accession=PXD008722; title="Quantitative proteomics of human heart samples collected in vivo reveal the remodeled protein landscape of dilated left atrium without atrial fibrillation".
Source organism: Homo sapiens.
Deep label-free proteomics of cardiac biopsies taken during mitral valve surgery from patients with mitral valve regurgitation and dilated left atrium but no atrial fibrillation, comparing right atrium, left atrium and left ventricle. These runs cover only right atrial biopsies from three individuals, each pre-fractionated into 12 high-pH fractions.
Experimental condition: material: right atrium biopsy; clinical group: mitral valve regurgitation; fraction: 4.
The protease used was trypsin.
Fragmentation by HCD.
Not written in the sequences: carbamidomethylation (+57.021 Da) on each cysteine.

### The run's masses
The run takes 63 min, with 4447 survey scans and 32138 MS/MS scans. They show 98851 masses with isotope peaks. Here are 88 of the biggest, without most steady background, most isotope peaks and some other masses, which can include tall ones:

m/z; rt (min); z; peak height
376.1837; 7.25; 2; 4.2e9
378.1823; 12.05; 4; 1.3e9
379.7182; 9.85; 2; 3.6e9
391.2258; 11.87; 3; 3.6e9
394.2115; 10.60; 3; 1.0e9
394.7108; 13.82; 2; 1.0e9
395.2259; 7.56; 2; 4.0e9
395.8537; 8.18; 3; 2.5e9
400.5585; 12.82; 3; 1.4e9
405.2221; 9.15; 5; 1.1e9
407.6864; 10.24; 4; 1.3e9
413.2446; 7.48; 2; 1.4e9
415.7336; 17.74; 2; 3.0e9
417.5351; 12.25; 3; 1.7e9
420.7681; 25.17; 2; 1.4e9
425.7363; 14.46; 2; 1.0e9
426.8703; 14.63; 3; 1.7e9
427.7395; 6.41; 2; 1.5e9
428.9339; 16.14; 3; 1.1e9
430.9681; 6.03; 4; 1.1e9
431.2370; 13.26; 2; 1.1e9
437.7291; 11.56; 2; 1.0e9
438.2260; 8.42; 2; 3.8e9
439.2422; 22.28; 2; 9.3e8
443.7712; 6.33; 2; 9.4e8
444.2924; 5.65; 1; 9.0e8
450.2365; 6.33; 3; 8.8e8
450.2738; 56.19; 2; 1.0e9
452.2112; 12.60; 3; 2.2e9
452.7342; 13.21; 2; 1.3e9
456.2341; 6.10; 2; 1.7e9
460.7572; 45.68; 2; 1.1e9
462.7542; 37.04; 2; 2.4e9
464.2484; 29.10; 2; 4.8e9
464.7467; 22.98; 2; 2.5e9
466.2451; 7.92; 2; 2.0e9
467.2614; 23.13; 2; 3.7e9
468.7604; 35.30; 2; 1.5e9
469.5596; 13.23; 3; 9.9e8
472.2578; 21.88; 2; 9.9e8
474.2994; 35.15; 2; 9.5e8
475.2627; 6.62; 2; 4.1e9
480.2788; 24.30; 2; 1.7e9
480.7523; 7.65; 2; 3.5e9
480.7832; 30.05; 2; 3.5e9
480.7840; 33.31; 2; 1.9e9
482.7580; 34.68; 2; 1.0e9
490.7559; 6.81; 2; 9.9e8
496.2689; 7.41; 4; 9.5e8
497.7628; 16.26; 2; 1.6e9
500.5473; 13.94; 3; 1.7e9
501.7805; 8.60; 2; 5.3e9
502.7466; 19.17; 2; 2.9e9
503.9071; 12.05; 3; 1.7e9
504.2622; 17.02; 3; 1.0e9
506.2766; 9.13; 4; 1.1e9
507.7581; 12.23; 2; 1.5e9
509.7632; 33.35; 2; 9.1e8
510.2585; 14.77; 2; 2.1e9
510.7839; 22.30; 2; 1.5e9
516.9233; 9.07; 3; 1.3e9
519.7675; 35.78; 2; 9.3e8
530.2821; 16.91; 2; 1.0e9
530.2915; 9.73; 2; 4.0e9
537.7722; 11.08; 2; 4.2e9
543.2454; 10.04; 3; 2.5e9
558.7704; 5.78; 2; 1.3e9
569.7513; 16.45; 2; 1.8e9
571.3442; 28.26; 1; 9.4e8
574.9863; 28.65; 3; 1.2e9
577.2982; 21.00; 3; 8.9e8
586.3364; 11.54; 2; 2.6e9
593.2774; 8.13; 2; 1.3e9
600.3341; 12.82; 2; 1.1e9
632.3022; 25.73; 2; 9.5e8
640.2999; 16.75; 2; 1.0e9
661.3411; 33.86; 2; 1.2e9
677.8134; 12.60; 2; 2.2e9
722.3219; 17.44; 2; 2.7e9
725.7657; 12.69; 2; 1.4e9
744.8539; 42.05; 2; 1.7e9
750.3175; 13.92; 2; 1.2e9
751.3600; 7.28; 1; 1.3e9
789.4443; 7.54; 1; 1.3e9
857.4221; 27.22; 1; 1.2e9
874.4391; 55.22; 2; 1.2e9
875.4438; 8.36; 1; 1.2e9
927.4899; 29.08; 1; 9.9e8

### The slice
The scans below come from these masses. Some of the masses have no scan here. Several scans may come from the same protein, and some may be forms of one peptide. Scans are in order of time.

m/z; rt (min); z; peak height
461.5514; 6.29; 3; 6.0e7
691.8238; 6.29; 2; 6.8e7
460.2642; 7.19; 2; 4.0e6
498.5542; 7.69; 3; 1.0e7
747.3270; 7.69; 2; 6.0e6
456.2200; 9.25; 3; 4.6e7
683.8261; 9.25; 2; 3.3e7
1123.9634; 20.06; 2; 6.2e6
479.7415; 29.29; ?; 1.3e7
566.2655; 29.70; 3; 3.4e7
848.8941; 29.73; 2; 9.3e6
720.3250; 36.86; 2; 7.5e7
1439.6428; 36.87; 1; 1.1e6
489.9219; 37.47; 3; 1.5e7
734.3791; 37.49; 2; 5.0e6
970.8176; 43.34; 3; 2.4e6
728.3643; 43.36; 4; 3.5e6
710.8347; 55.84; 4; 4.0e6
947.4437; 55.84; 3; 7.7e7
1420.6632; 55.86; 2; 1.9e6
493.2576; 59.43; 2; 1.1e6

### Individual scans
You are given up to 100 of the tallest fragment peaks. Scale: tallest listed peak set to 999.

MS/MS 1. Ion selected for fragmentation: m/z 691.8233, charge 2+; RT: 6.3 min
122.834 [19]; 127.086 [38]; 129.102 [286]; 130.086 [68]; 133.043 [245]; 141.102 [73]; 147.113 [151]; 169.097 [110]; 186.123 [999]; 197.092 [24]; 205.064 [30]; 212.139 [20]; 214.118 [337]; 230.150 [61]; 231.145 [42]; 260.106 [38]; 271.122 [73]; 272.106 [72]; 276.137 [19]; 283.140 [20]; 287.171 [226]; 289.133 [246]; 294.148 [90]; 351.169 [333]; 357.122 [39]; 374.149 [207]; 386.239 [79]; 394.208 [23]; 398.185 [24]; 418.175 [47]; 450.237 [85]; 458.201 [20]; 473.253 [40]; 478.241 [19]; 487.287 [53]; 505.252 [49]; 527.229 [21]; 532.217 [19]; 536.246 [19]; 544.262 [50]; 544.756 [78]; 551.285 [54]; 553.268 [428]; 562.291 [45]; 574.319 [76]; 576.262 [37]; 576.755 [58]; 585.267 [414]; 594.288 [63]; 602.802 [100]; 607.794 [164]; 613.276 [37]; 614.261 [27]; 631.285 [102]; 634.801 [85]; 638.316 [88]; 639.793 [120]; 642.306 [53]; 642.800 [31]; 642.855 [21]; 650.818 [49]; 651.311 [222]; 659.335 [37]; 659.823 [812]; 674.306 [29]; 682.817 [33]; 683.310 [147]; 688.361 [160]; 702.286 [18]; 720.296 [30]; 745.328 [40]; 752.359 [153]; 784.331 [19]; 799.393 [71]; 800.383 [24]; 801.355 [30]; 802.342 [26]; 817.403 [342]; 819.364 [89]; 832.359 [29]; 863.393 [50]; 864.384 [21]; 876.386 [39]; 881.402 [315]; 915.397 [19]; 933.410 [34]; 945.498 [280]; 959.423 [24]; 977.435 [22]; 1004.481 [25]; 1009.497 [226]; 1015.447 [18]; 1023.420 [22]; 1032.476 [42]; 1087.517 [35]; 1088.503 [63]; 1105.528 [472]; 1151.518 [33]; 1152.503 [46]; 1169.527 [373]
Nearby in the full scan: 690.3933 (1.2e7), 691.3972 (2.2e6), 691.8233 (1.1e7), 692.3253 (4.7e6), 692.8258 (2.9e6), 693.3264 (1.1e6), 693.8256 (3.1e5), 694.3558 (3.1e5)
Peaks accounted for: y1 147.113, y2 294.148, y3 351.169, y4 450.237, y5 551.285, y6 638.316, y7 752.359, y8 881.402, y9 1009.497, y9 2+ 505.252, y10 1169.527, y10 2+ 585.267, y11 2+ 634.801, b2 214.118, b3 374.149, b5 631.285, b6 745.328, b7 832.359, b8 933.410, b9 1032.476, y1-H2O 129.102, y1-NH3 130.086, y2-CH4SO 230.150, y2-H2O 276.137, y3-CH4SO 287.171, y4-CH4SO 386.239, y5-CH4SO 487.287, y6-CH4SO 574.319, y7-CH4SO 688.361, y8-CH4SO 817.403, y8-H2O 863.393, y9-CH4SO 945.498, y9-CH4SO 2+ 473.253, y10-CH4SO 1105.528, y10-H2O 1151.518, y10-NH3 1152.503, y10-CH4SO 2+ 553.268, y10-H2O 2+ 576.262, y10-NH3 2+ 576.755, y11-CH4SO 2+ 602.802, b2-NH3 197.092, b3-NH3 357.122, b5-H2O 613.276, b5-NH3 614.261, b8-H2O 915.397, b8-H2O 2+ 458.201, b9-NH3 1015.447, b10-H2O 2+ 536.246, a2 186.123, a9 1004.481, prec-CH4SO 2+ 659.823, prec-H2O 2+ 682.817, prec-NH3 2+ 683.310, internal-GM(+15.99) 205.064, internal-VC 260.106, internal-CK 289.133, internal-CKE 418.175, internal-CKEN 532.217, imm C(cam) 133.043
Best candidate: NVCKENSTVGM(+15.99)K
Conf.: confident, 99%
Close rivals: none found
From: Inactive ADP-ribosyltransferase ARH2 (ADPRHL1, Q8NDY3)

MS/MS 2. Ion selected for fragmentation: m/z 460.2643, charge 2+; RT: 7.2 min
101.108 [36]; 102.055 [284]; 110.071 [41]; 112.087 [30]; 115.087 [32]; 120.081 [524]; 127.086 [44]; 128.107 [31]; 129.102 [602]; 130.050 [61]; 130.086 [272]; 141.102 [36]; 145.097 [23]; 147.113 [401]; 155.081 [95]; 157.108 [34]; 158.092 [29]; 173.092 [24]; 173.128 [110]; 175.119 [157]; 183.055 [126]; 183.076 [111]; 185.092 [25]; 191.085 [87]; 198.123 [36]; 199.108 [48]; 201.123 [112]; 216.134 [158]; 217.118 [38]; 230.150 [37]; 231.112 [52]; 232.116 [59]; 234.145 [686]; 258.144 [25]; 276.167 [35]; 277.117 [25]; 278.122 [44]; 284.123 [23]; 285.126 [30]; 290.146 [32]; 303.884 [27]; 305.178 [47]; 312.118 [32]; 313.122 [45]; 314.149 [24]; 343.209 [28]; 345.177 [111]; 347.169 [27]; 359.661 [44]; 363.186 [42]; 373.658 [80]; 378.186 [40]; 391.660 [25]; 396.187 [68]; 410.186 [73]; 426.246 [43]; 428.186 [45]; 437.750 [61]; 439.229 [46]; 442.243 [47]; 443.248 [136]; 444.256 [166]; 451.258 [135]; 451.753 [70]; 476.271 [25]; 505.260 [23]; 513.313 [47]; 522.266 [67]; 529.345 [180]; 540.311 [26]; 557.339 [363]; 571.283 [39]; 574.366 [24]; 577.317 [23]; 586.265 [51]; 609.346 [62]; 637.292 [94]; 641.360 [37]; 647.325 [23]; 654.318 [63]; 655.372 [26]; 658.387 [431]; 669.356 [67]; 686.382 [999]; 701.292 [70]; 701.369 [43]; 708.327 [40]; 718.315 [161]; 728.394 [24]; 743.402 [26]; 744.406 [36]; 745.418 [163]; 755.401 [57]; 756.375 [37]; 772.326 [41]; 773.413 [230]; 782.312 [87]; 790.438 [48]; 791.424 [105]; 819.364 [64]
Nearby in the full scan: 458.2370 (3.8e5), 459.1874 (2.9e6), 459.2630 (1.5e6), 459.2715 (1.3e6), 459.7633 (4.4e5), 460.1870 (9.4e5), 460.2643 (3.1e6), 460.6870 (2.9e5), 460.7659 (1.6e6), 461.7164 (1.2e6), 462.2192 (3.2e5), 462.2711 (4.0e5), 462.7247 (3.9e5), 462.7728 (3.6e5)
Peaks accounted for: y1 147.113, y2 234.145, y3 363.186, y4 476.271, y5 577.317, b3 343.209, b4 444.256, b5 557.339, b6 686.382, b7 773.413, y1-H2O 129.102, y1-NH3 130.086, y2-H2O 216.134, y2-NH3 217.118, y3-H2O 345.177, b4-H2O 426.246, b5-NH3 540.311, b6-NH3 669.356, b7-H2O 755.401, a5 529.345, a6 658.387, a7 745.418, prec-H2O 2+ 451.258, prec-NH3 2+ 451.753, internal-VT-CO 173.128, internal-VT 201.123, internal-VTLE 443.248, imm K 101.108, imm E 102.055, imm R-NH3 112.087
Best candidate: RSVTLESK
Conf.: confident, 99%
Close rivals: none found
From: Small ribosomal subunit protein uS9m (MRPS9, P82933)

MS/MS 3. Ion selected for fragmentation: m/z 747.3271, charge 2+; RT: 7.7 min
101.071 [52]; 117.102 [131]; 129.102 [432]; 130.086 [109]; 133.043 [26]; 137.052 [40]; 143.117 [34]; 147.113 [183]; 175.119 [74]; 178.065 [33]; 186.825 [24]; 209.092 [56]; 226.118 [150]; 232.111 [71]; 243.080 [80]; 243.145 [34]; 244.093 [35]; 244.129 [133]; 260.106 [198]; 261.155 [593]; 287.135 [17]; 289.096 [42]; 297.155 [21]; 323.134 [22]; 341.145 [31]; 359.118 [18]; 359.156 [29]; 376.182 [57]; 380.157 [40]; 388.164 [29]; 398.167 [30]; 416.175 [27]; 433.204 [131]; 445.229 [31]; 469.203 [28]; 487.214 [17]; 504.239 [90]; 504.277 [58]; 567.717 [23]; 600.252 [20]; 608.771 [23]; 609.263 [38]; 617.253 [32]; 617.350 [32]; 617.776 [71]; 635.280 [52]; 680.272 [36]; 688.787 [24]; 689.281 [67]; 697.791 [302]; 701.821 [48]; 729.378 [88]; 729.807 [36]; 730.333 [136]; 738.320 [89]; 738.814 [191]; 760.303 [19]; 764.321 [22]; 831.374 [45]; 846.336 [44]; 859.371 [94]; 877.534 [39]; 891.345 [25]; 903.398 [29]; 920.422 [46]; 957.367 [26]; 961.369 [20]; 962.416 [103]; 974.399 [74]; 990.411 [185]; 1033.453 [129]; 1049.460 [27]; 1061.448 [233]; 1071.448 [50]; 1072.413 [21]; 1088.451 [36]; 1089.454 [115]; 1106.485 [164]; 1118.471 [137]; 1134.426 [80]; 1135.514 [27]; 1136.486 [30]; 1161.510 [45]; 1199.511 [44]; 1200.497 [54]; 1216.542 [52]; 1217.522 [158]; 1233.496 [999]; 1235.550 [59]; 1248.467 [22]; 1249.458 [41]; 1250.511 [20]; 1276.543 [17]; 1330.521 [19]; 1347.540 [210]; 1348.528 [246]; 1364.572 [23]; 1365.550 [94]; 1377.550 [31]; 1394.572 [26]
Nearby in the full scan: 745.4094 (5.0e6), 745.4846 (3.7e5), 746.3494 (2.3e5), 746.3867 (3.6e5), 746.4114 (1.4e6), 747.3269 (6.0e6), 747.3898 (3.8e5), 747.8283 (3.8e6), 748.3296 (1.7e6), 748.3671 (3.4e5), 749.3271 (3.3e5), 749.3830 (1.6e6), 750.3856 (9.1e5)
Peaks accounted for: y1 147.113, y2 261.155, y3 376.182, y4 433.204, y5 504.239, y6 635.280, y7 764.321, y8 920.422, y9 1049.460, y10 1106.485, y11 2+ 617.776, y12 1394.572, y12 2+ 697.791, b2 260.106, b3 388.164, b6 730.333, b7 859.371, b8 990.411, b9 1061.448, b10 1118.471, b11 1233.496, b11 2+ 617.253, b12 1347.540, y1-H2O 129.102, y1-NH3 130.086, y2-H2O 243.145, y2-NH3 244.129, y3-NH3 359.156, y4-NH3 416.175, y5-NH3 487.214, y8-NH3 903.398, y10-NH3 1089.454, y11-H2O 1216.542, y11-NH3 1217.522, y11-H2O 2+ 608.771, y11-NH3 2+ 609.263, y12-NH3 1377.550, y12-H2O 2+ 688.787, y12-NH3 2+ 689.281, b12-NH3 1330.521, a2 232.111, a7 831.374, a8 962.416, a9 1033.453, prec-H2O 2+ 738.320, prec-NH3 2+ 738.814, internal-AGD 244.093, internal-CQ 289.096, imm Q 101.071, imm C(cam) 133.043
Best candidate: VCQGEREMAGDNK
Conf.: confident, 99%
Close rivals: none found
From: Stress-70 protein, mitochondrial (HSPA9, P38646)

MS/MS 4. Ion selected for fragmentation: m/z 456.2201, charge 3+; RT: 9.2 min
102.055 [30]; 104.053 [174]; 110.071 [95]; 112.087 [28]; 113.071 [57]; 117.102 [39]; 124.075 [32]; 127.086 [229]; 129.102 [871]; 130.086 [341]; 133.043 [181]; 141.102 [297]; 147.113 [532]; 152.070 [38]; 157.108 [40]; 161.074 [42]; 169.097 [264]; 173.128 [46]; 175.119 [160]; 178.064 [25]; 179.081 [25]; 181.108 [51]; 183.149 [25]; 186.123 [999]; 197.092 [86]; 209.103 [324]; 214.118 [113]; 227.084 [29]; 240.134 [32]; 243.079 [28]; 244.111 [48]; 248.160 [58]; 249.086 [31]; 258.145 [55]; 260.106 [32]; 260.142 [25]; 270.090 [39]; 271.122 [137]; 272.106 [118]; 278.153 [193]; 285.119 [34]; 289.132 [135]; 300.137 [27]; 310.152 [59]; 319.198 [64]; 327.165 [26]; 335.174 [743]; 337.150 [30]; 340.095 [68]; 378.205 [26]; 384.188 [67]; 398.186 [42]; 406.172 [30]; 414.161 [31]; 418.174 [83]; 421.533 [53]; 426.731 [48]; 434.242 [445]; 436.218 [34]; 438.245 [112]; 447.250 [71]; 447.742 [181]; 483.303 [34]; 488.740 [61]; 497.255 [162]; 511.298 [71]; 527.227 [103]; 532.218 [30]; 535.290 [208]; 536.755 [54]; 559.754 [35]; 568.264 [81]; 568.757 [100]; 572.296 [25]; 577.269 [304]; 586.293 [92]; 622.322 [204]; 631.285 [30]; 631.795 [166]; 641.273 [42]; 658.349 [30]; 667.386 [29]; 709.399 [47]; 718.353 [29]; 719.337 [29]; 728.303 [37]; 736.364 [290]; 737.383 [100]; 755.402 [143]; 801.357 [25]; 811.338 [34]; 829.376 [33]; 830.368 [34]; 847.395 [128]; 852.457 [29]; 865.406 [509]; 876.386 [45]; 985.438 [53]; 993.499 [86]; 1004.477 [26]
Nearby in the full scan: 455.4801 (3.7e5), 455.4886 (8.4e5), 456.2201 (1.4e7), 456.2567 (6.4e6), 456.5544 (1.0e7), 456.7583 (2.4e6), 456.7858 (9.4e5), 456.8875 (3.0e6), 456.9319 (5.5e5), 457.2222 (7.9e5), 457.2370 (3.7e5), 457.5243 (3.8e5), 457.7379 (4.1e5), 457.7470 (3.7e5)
Compared with scan 1, this peptide measures about 15.99 Da lighter. Recurring here: that scan's b2, b5 and y1. Shifted by that mass: scan 1's y2 to 278.153, y3 to 335.174, y4 to 434.242, y5 to 535.290, y6 to 622.322.
Peaks accounted for: y1 147.113, y2 278.153, y3 335.174, y4 434.242, y5 535.290, y6 622.322, y7 736.364, y8 865.406, y9 993.499, y9 2+ 497.255, y10 2+ 577.269, b2 214.118, b5 631.285, y1-H2O 129.102, y1-NH3 130.086, y2-H2O 260.142, y7-H2O 718.353, y7-NH3 719.337, y8-H2O 847.395, y9-NH3 2+ 488.740, y10-H2O 2+ 568.264, y10-NH3 2+ 568.757, b2-NH3 197.092, b6-NH3 728.303, a2 186.123, internal-KE-H2O 240.134, internal-KE 258.145, internal-VC 260.106, internal-CK 289.132, internal-CKE 418.174, internal-CKEN 532.218, imm E 102.055, imm M 104.053, imm C(cam) 133.043
Best candidate: NVCKENSTVGMK
Conf.: confident, 99%
Close rivals: none found
From: Inactive ADP-ribosyltransferase ARH2 (ADPRHL1, Q8NDY3)

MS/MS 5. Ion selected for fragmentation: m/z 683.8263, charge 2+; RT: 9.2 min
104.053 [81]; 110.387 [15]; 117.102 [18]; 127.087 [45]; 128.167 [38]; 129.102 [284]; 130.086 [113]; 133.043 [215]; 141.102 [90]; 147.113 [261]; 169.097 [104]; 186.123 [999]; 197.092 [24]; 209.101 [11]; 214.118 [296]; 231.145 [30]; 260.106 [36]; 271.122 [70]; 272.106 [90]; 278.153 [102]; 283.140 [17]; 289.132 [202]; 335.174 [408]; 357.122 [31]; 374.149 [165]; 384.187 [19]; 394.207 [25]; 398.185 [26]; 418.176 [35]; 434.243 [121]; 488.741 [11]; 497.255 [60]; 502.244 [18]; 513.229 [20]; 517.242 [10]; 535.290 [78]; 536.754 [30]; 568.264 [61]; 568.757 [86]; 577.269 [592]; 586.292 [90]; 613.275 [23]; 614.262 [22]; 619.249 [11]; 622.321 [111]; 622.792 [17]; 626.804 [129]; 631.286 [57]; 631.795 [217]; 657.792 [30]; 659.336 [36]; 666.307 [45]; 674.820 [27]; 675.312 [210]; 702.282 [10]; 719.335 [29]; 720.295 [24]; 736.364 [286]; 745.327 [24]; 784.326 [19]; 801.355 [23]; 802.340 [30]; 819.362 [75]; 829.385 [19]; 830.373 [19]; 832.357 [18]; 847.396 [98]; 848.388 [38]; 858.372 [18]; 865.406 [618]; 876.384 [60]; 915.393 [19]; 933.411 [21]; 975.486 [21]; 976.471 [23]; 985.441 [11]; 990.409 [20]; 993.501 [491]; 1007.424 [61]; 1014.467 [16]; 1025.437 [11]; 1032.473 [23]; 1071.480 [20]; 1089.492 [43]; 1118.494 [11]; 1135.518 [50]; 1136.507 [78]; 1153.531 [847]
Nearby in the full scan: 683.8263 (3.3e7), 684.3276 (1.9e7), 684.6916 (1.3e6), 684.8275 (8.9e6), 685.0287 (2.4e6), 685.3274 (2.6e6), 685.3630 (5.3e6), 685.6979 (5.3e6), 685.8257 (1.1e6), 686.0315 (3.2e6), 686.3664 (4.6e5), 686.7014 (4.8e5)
Same neutral mass as scan 4, at another charge and at about the same time. Shared peaks include scan 4's y4, y5, y6, y7, y8, y9, y9 2+ and y10 2+.
Peaks accounted for: y1 147.113, y2 278.153, y3 335.174, y4 434.243, y5 535.290, y6 622.321, y7 736.364, y8 865.406, y9 993.501, y9 2+ 497.255, y10 1153.531, y10 2+ 577.269, y11 2+ 626.804, b2 214.118, b3 374.149, b4 502.244, b5 631.286, b6 745.327, b7 832.357, b8 933.411, b9 1032.473, b10 1089.492, y1-H2O 129.102, y1-NH3 130.086, y7-NH3 719.335, y8-H2O 847.396, y8-NH3 848.388, y9-H2O 975.486, y9-NH3 976.471, y9-NH3 2+ 488.741, y10-H2O 1135.518, y10-NH3 1136.507, y10-H2O 2+ 568.264, y10-NH3 2+ 568.757, b2-NH3 197.092, b3-NH3 357.122, b5-H2O 613.275, b5-NH3 614.262, b8-H2O 915.393, b9-H2O 1014.467, b10-H2O 1071.480, a2 186.123, prec-H2O 2+ 674.820, prec-NH3 2+ 675.312, internal-VC 260.106, internal-CK 289.132, internal-CKE 418.176, internal-VCKE 517.242, imm M 104.053, imm C(cam) 133.043
Best candidate: NVCKENSTVGMK
Conf.: confident, 99%
Close rivals: none found
From: Inactive ADP-ribosyltransferase ARH2 (ADPRHL1, Q8NDY3)

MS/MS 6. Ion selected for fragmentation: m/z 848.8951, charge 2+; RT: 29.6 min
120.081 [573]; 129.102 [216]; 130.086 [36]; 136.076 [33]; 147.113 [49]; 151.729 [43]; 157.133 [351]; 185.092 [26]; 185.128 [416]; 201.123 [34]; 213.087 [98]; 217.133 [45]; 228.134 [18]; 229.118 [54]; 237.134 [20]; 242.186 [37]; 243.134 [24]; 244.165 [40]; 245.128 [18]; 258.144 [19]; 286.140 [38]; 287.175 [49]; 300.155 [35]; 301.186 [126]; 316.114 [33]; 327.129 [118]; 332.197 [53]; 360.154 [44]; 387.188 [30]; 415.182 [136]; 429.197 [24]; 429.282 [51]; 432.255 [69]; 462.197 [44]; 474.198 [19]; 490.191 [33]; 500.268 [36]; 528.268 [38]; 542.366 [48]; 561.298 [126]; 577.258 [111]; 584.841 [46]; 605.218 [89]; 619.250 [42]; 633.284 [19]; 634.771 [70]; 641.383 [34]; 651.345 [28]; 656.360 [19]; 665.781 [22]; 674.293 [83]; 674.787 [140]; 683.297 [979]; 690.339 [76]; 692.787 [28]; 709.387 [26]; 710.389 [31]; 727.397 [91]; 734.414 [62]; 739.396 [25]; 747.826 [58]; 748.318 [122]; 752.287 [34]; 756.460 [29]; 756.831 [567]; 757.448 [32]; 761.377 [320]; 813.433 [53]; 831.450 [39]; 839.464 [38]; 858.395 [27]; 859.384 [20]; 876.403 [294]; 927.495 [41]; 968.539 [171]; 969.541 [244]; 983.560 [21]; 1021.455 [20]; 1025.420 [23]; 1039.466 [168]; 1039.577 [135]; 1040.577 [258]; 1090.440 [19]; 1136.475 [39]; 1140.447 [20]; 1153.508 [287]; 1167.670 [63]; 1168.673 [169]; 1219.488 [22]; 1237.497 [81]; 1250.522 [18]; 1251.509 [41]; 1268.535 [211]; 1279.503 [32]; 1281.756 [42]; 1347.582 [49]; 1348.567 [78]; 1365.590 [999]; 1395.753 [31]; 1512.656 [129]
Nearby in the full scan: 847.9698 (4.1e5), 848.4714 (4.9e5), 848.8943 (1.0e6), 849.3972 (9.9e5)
Peaks accounted for: y1 147.113, y3 432.255, y4 561.298, y5 690.339, y6 761.377, y7 876.403, y8 1039.466, y9 1153.508, y9 2+ 577.258, y10 1268.535, y10 2+ 634.771, y11 1365.590, y11 2+ 683.297, y12 1512.656, y12 2+ 756.831, b2 185.128, b3 332.197, y1-H2O 129.102, y1-NH3 130.086, y2-H2O 258.144, y7-H2O 858.395, y7-NH3 859.384, y8-H2O 1021.455, y10-H2O 1250.522, y10-NH3 1251.509, y11-H2O 1347.582, y11-NH3 1348.567, y11-H2O 2+ 674.293, y11-NH3 2+ 674.787, y12-H2O 2+ 747.826, y12-NH3 2+ 748.318, a2 157.133, internal-PD-CO 185.092, internal-PD 213.087, internal-FP-CO 217.133, internal-FP 245.128, internal-DAE 316.114, internal-PDN 327.129, internal-FPD 360.154, internal-FPDN 474.198, internal-PDNY 490.191, internal-PDNYD 605.218, imm F 120.081, imm Y 136.076
Best candidate: AIFPDNYDAEEREK
Conf.: confident, 99%
Close rivals: none found
From: Inactive ADP-ribosyltransferase ARH2 (ADPRHL1, Q8NDY3)

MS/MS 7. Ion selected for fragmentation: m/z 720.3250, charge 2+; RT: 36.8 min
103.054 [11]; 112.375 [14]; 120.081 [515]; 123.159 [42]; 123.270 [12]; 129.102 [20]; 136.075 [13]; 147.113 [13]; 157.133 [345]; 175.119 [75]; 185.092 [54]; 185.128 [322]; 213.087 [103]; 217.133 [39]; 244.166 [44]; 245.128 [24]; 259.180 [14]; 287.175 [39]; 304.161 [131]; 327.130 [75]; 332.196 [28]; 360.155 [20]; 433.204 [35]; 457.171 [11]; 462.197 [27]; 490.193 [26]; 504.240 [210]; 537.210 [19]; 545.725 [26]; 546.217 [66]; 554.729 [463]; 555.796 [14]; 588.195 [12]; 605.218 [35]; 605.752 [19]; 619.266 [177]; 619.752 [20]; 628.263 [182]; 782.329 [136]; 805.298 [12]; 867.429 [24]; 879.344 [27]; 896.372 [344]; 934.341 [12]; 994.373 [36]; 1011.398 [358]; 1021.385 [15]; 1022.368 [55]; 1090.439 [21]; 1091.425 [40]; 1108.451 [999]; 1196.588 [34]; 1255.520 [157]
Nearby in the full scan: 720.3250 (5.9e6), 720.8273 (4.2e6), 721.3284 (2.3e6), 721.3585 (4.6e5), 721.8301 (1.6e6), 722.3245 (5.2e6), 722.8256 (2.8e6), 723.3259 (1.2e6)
Relative to scan 6, this peptide measures about 257.14 Da lighter. Recurring here: scan 6's b2 and b3. Moved by the same mass: that scan's y3 to 175.119 (y1 here), y4 to 304.161 (y2 here), y5 to 433.204 (y3 here), y6 to 504.240 (y4 here), y7 to 619.266 (y5 here).
Peaks accounted for: y1 175.119, y2 304.161, y3 433.204, y4 504.240, y5 619.266, y6 782.329, y7 896.372, y8 1011.398, y9 1108.451, y9 2+ 554.729, y10 1255.520, y10 2+ 628.263, b2 185.128, b3 332.196, y7-NH3 879.344, y8-NH3 994.373, y9-H2O 1090.439, y9-NH3 1091.425, y9-H2O 2+ 545.725, y9-NH3 2+ 546.217, y10-NH3 2+ 619.752, a2 157.133, internal-PD-CO 185.092, internal-PD 213.087, internal-FP-CO 217.133, internal-FP 245.128, internal-PDN 327.130, internal-FPD 360.155, internal-PDNY 490.193, internal-PDNYD 605.218, imm F 120.081, imm Y 136.075
Best candidate: AIFPDNYDAEER
Conf.: confident, 99%
Close rivals: none found
From: Inactive ADP-ribosyltransferase ARH2 (ADPRHL1, Q8NDY3)

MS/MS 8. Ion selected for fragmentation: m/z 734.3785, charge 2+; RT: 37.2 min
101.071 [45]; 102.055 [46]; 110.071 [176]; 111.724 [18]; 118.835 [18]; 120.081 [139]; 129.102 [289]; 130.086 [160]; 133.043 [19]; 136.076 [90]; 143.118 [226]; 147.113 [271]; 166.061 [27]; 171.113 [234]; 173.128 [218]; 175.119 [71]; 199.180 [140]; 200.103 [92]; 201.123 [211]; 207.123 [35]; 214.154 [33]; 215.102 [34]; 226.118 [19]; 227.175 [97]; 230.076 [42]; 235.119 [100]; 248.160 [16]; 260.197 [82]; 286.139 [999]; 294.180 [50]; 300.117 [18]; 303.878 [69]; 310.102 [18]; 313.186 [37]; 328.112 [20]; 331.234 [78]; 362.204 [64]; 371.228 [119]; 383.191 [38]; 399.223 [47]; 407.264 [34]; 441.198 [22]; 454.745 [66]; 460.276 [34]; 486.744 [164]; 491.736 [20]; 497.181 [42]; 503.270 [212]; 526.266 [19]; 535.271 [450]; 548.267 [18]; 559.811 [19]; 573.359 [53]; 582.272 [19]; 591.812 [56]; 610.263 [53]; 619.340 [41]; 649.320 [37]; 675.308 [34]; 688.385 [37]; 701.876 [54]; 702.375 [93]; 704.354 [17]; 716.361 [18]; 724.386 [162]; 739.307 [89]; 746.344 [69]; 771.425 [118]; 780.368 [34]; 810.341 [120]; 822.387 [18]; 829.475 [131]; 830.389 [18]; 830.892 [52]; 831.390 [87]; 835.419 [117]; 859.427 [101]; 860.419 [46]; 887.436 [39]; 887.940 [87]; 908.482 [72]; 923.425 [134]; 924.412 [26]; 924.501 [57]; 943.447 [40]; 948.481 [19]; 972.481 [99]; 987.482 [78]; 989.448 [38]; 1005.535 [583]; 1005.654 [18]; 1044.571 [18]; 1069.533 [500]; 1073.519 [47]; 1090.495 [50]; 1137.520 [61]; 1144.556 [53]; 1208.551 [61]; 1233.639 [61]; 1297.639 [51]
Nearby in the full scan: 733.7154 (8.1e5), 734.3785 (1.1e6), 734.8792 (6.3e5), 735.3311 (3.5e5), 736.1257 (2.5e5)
Peaks accounted for: y1 147.113, y2 260.197, y3 331.234, y4 460.276, y5 573.359, y6 688.385, y7 835.419, y8 972.481, y8 2+ 486.744, y9 1069.533, y9 2+ 535.271, y10 2+ 591.812, y11 1297.639, y11 2+ 649.320, b2 171.113, b3 286.139, b4 399.223, b7 780.368, b10 1137.520, b11 1208.551, y1-H2O 129.102, y1-NH3 130.086, y7-CH4SO 771.425, y8-CH4SO 908.482, y8-CH4SO 2+ 454.745, y9-CH4SO 1005.535, y9-CH4SO 2+ 503.270, y9-H2O 2+ 526.266, y10-CH4SO 2+ 559.811, y11-CH4SO 1233.639, b10-CH4SO 1073.519, b11-CH4SO 1144.556, a2 143.118, a4 371.228, prec-CH4SO 2+ 702.375, internal-PH-CO 207.123, internal-VD 215.102, internal-PH 235.119, internal-PHM(+15.99)D 497.181, internal-PHM(+15.99)DI 610.263, internal-PHM(+15.99)DIE 739.307, imm E 102.055, imm H 110.071
Best candidate: AVDIPHM(+15.99)DIEALK
Conf.: confident, 99%
Close rivals: none found
From: Large ribosomal subunit protein uL1 (RPL10A, P62906)

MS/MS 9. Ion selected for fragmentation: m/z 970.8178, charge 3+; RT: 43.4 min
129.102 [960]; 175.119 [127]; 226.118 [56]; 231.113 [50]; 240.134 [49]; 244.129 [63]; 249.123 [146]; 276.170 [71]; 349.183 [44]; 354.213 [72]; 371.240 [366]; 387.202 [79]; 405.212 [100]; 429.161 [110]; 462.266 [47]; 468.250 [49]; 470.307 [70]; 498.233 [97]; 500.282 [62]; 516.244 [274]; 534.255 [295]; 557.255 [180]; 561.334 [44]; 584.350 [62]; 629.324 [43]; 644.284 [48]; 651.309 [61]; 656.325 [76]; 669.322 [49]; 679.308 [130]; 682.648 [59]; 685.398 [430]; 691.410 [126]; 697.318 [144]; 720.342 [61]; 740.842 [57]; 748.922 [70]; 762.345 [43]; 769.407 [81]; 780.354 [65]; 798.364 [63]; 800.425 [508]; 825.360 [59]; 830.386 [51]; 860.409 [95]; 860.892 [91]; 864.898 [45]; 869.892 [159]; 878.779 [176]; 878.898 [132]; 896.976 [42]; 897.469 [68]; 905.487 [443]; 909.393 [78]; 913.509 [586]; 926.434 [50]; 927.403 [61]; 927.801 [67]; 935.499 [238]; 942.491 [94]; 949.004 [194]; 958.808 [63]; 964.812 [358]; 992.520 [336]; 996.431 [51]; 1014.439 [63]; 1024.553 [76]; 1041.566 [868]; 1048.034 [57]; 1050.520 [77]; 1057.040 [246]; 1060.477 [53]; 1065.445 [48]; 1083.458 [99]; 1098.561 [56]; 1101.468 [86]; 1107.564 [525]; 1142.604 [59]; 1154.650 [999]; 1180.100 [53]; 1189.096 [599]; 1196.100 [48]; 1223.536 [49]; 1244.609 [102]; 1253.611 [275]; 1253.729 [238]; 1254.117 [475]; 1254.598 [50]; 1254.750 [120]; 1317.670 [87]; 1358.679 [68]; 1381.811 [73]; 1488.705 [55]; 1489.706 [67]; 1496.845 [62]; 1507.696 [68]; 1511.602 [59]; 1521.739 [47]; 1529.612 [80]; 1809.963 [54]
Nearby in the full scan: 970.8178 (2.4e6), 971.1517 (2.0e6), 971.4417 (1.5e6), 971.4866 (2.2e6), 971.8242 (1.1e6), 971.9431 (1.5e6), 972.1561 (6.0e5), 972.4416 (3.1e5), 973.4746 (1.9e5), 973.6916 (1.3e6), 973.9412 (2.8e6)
Peaks accounted for: y1 175.119, y3 371.240, y4 470.307, y5 584.350, y6 685.398, y7 800.425, y8 913.509, y9 1041.566, y10 1154.650, y11 1253.729, y12 1381.811, y12 2+ 691.410, y13 1496.845, y13 2+ 748.922, y16 1809.963, y16 2+ 905.487, y17 2+ 949.004, y18 2+ 992.520, y19 2+ 1057.040, y20 2+ 1107.564, y21 2+ 1189.096, y22 2+ 1253.611, y23 2+ 1317.670, y23 3+ 878.779, y24 3+ 927.801, b3 405.212, b4 534.255, b5 697.318, b6 798.364, b7 927.403, b8 1014.439, b9 1101.468, b13 1529.612, b15 2+ 878.898, y3-NH3 354.213, y16-NH3 2+ 896.976, y19-H2O 2+ 1048.034, y20-H2O 2+ 1098.561, y21-H2O 2+ 1180.100, y22-H2O 2+ 1244.609, b3-H2O 387.202, b4-H2O 516.244, b5-H2O 679.308, b6-H2O 780.354, b7-H2O 909.393, b8-H2O 996.431, b9-H2O 1083.458, b13-H2O 1511.602, b15-H2O 2+ 869.892, b16-H2O 2+ 926.434, a2 249.123, a5 669.322, prec-H2O 3+ 964.812, internal-DK 244.129, internal-FK 276.170, internal-PSED 429.161, internal-PSEDK 557.255, internal-PSEDKV 656.325, y22 2+ M+1 1254.117
Best candidate: EFKEYTESSPSEDKVIQLDTNVPVR
Conf.: confident, 99%
Close rivals: none found
From: Intermembrane lipid transfer protein VPS13A (VPS13A, Q96RL7)

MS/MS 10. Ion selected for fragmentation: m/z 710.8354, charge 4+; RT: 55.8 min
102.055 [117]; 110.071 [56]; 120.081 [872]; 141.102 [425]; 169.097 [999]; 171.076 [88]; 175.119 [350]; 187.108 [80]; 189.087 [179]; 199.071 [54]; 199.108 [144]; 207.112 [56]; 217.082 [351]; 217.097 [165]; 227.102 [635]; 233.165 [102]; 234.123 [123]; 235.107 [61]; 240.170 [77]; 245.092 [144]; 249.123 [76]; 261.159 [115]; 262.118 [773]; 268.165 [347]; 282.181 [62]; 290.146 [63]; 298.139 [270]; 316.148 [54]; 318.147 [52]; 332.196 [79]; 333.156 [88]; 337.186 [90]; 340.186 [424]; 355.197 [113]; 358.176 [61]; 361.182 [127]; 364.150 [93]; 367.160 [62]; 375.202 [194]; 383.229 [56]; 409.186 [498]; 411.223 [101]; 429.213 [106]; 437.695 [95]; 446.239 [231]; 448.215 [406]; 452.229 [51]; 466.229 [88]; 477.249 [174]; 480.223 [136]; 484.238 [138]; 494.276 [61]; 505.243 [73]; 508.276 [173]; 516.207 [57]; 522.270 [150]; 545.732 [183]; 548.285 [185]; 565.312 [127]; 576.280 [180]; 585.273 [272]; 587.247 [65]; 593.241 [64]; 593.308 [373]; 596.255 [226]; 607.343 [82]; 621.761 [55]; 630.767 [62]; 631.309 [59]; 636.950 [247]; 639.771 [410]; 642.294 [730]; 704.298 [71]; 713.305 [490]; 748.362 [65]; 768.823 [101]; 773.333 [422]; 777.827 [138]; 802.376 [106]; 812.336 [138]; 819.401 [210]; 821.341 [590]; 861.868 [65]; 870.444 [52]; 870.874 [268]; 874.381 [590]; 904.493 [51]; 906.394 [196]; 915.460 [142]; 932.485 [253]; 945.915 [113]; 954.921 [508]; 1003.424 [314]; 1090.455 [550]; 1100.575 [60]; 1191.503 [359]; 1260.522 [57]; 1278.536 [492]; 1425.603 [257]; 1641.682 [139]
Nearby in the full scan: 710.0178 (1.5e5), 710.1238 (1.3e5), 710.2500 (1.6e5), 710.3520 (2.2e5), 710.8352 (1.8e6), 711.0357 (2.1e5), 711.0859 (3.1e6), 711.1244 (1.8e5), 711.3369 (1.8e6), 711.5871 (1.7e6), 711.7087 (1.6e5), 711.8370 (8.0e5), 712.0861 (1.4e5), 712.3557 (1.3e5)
Peaks accounted for: y1 175.119, y2 290.146, y3 361.182, y4 448.215, y5 585.273, y6 642.294, y7 773.333, y8 874.381, y8 2+ 437.695, y9 1003.424, y10 1090.455, y10 2+ 545.732, y11 1191.503, y11 2+ 596.255, y12 1278.536, y12 2+ 639.771, y13 1425.603, y13 2+ 713.305, y14 2+ 777.827, y15 1641.682, y15 2+ 821.341, y16 2+ 870.874, y17 2+ 906.394, y18 2+ 954.921, y18 3+ 636.950, b2 262.118, b3 409.186, b4 522.270, b5 593.308, b7 819.401, b8 932.485, b10 1100.575, y11-H2O 2+ 587.247, y12-H2O 1260.522, y12-H2O 2+ 630.767, y13-H2O 2+ 704.298, y14-H2O 2+ 768.823, y15-H2O 2+ 812.336, y16-H2O 2+ 861.868, y18-H2O 2+ 945.915, b2-NH3 245.092, b4-NH3 505.243, b5-NH3 576.280, b7-NH3 802.376, b8-NH3 915.460, a2 234.123, a4 494.276, a5 565.312, a8 904.493, internal-AP-CO 141.102, internal-AP 169.097, internal-ST-H2O 171.076, internal-VS 187.108, internal-ST 189.087, internal-SE-H2O 199.071, internal-PE-CO 199.108, internal-FS-CO 207.112, internal-SE 217.082, internal-FS-H2O 217.097, internal-PE 227.102, internal-FL-CO 233.165, internal-FS 235.107, internal-FL 261.159, internal-PAV 268.165, internal-LAP 282.181, internal-APE 298.139, internal-VSE 316.148, internal-FLA 332.196, internal-PEL 340.186, internal-PAVS 355.197, internal-SEF 364.150, internal-NFL 375.202, internal-LAPE 411.223, internal-NFLA 446.239, internal-PAVSE 484.238, internal-PELPA 508.276, internal-PELPAV 607.343, internal-PAVSEF 631.309, imm E 102.055, imm H 110.071, imm F 120.081
Best candidate: FNFLAPELPAVSEFSTSETMGHSADR
Conf.: confident, 99%
Close rivals: none found
From: Trifunctional enzyme subunit beta, mitochondrial (HADHB, P55084)

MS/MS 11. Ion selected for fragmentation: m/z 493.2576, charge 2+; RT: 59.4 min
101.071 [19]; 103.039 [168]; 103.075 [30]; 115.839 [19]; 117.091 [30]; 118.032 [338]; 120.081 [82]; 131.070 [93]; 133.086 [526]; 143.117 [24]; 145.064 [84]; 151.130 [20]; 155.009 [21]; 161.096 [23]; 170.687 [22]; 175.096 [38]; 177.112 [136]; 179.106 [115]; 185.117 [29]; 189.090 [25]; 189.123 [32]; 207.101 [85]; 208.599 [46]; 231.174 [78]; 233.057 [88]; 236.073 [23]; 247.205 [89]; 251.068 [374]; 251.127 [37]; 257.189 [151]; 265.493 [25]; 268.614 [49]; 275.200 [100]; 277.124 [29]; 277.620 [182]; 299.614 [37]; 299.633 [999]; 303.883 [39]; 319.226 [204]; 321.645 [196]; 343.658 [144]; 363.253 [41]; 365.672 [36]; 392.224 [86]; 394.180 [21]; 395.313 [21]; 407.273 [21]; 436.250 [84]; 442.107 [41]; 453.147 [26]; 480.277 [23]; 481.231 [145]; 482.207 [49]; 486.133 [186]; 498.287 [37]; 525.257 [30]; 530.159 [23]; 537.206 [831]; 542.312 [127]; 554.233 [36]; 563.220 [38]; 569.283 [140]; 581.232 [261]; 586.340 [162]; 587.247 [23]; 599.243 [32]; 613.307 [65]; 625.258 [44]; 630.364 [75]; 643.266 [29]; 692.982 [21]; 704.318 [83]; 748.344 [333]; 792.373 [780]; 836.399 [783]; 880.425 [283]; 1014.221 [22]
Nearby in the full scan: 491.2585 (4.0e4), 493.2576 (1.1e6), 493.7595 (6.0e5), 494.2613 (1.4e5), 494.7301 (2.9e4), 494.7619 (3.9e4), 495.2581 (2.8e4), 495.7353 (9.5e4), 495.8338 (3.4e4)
Peaks accounted for: nothing assigned
Best candidate: unassigned

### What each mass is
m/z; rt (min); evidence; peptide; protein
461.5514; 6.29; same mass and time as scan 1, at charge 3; NVCKENSTVGM(+15.99)K; ADPRHL1
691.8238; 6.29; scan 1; NVCKENSTVGM(+15.99)K; ADPRHL1
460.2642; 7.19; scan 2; RSVTLESK; MRPS9
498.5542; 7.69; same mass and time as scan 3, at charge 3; VCQGEREMAGDNK; HSPA9
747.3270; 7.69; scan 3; VCQGEREMAGDNK; HSPA9
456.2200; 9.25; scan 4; NVCKENSTVGMK; ADPRHL1
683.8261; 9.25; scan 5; NVCKENSTVGMK; ADPRHL1
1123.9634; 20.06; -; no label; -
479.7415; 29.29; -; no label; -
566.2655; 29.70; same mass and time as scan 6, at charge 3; AIFPDNYDAEEREK; ADPRHL1
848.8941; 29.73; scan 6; AIFPDNYDAEEREK; ADPRHL1
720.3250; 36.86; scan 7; AIFPDNYDAEER; ADPRHL1
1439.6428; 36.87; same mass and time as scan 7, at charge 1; AIFPDNYDAEER; ADPRHL1
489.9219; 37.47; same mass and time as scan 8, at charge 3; AVDIPHM(+15.99)DIEALK; RPL10A
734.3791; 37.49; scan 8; AVDIPHM(+15.99)DIEALK; RPL10A
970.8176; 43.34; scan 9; EFKEYTESSPSEDKVIQLDTNVPVR; VPS13A
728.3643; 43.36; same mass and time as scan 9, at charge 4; EFKEYTESSPSEDKVIQLDTNVPVR; VPS13A
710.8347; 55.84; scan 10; FNFLAPELPAVSEFSTSETMGHSADR; HADHB
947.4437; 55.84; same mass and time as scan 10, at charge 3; FNFLAPELPAVSEFSTSETMGHSADR; HADHB
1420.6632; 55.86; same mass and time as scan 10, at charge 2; FNFLAPELPAVSEFSTSETMGHSADR; HADHB
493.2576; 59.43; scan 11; no label; -

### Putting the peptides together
- Scans 1, 4, 5, 6 and 7: 3 peptides of Inactive ADP-ribosyltransferase ARH2 (ADPRHL1, Q8NDY3). These scans cover residues 21-32 and 245-258 of its 354 residues.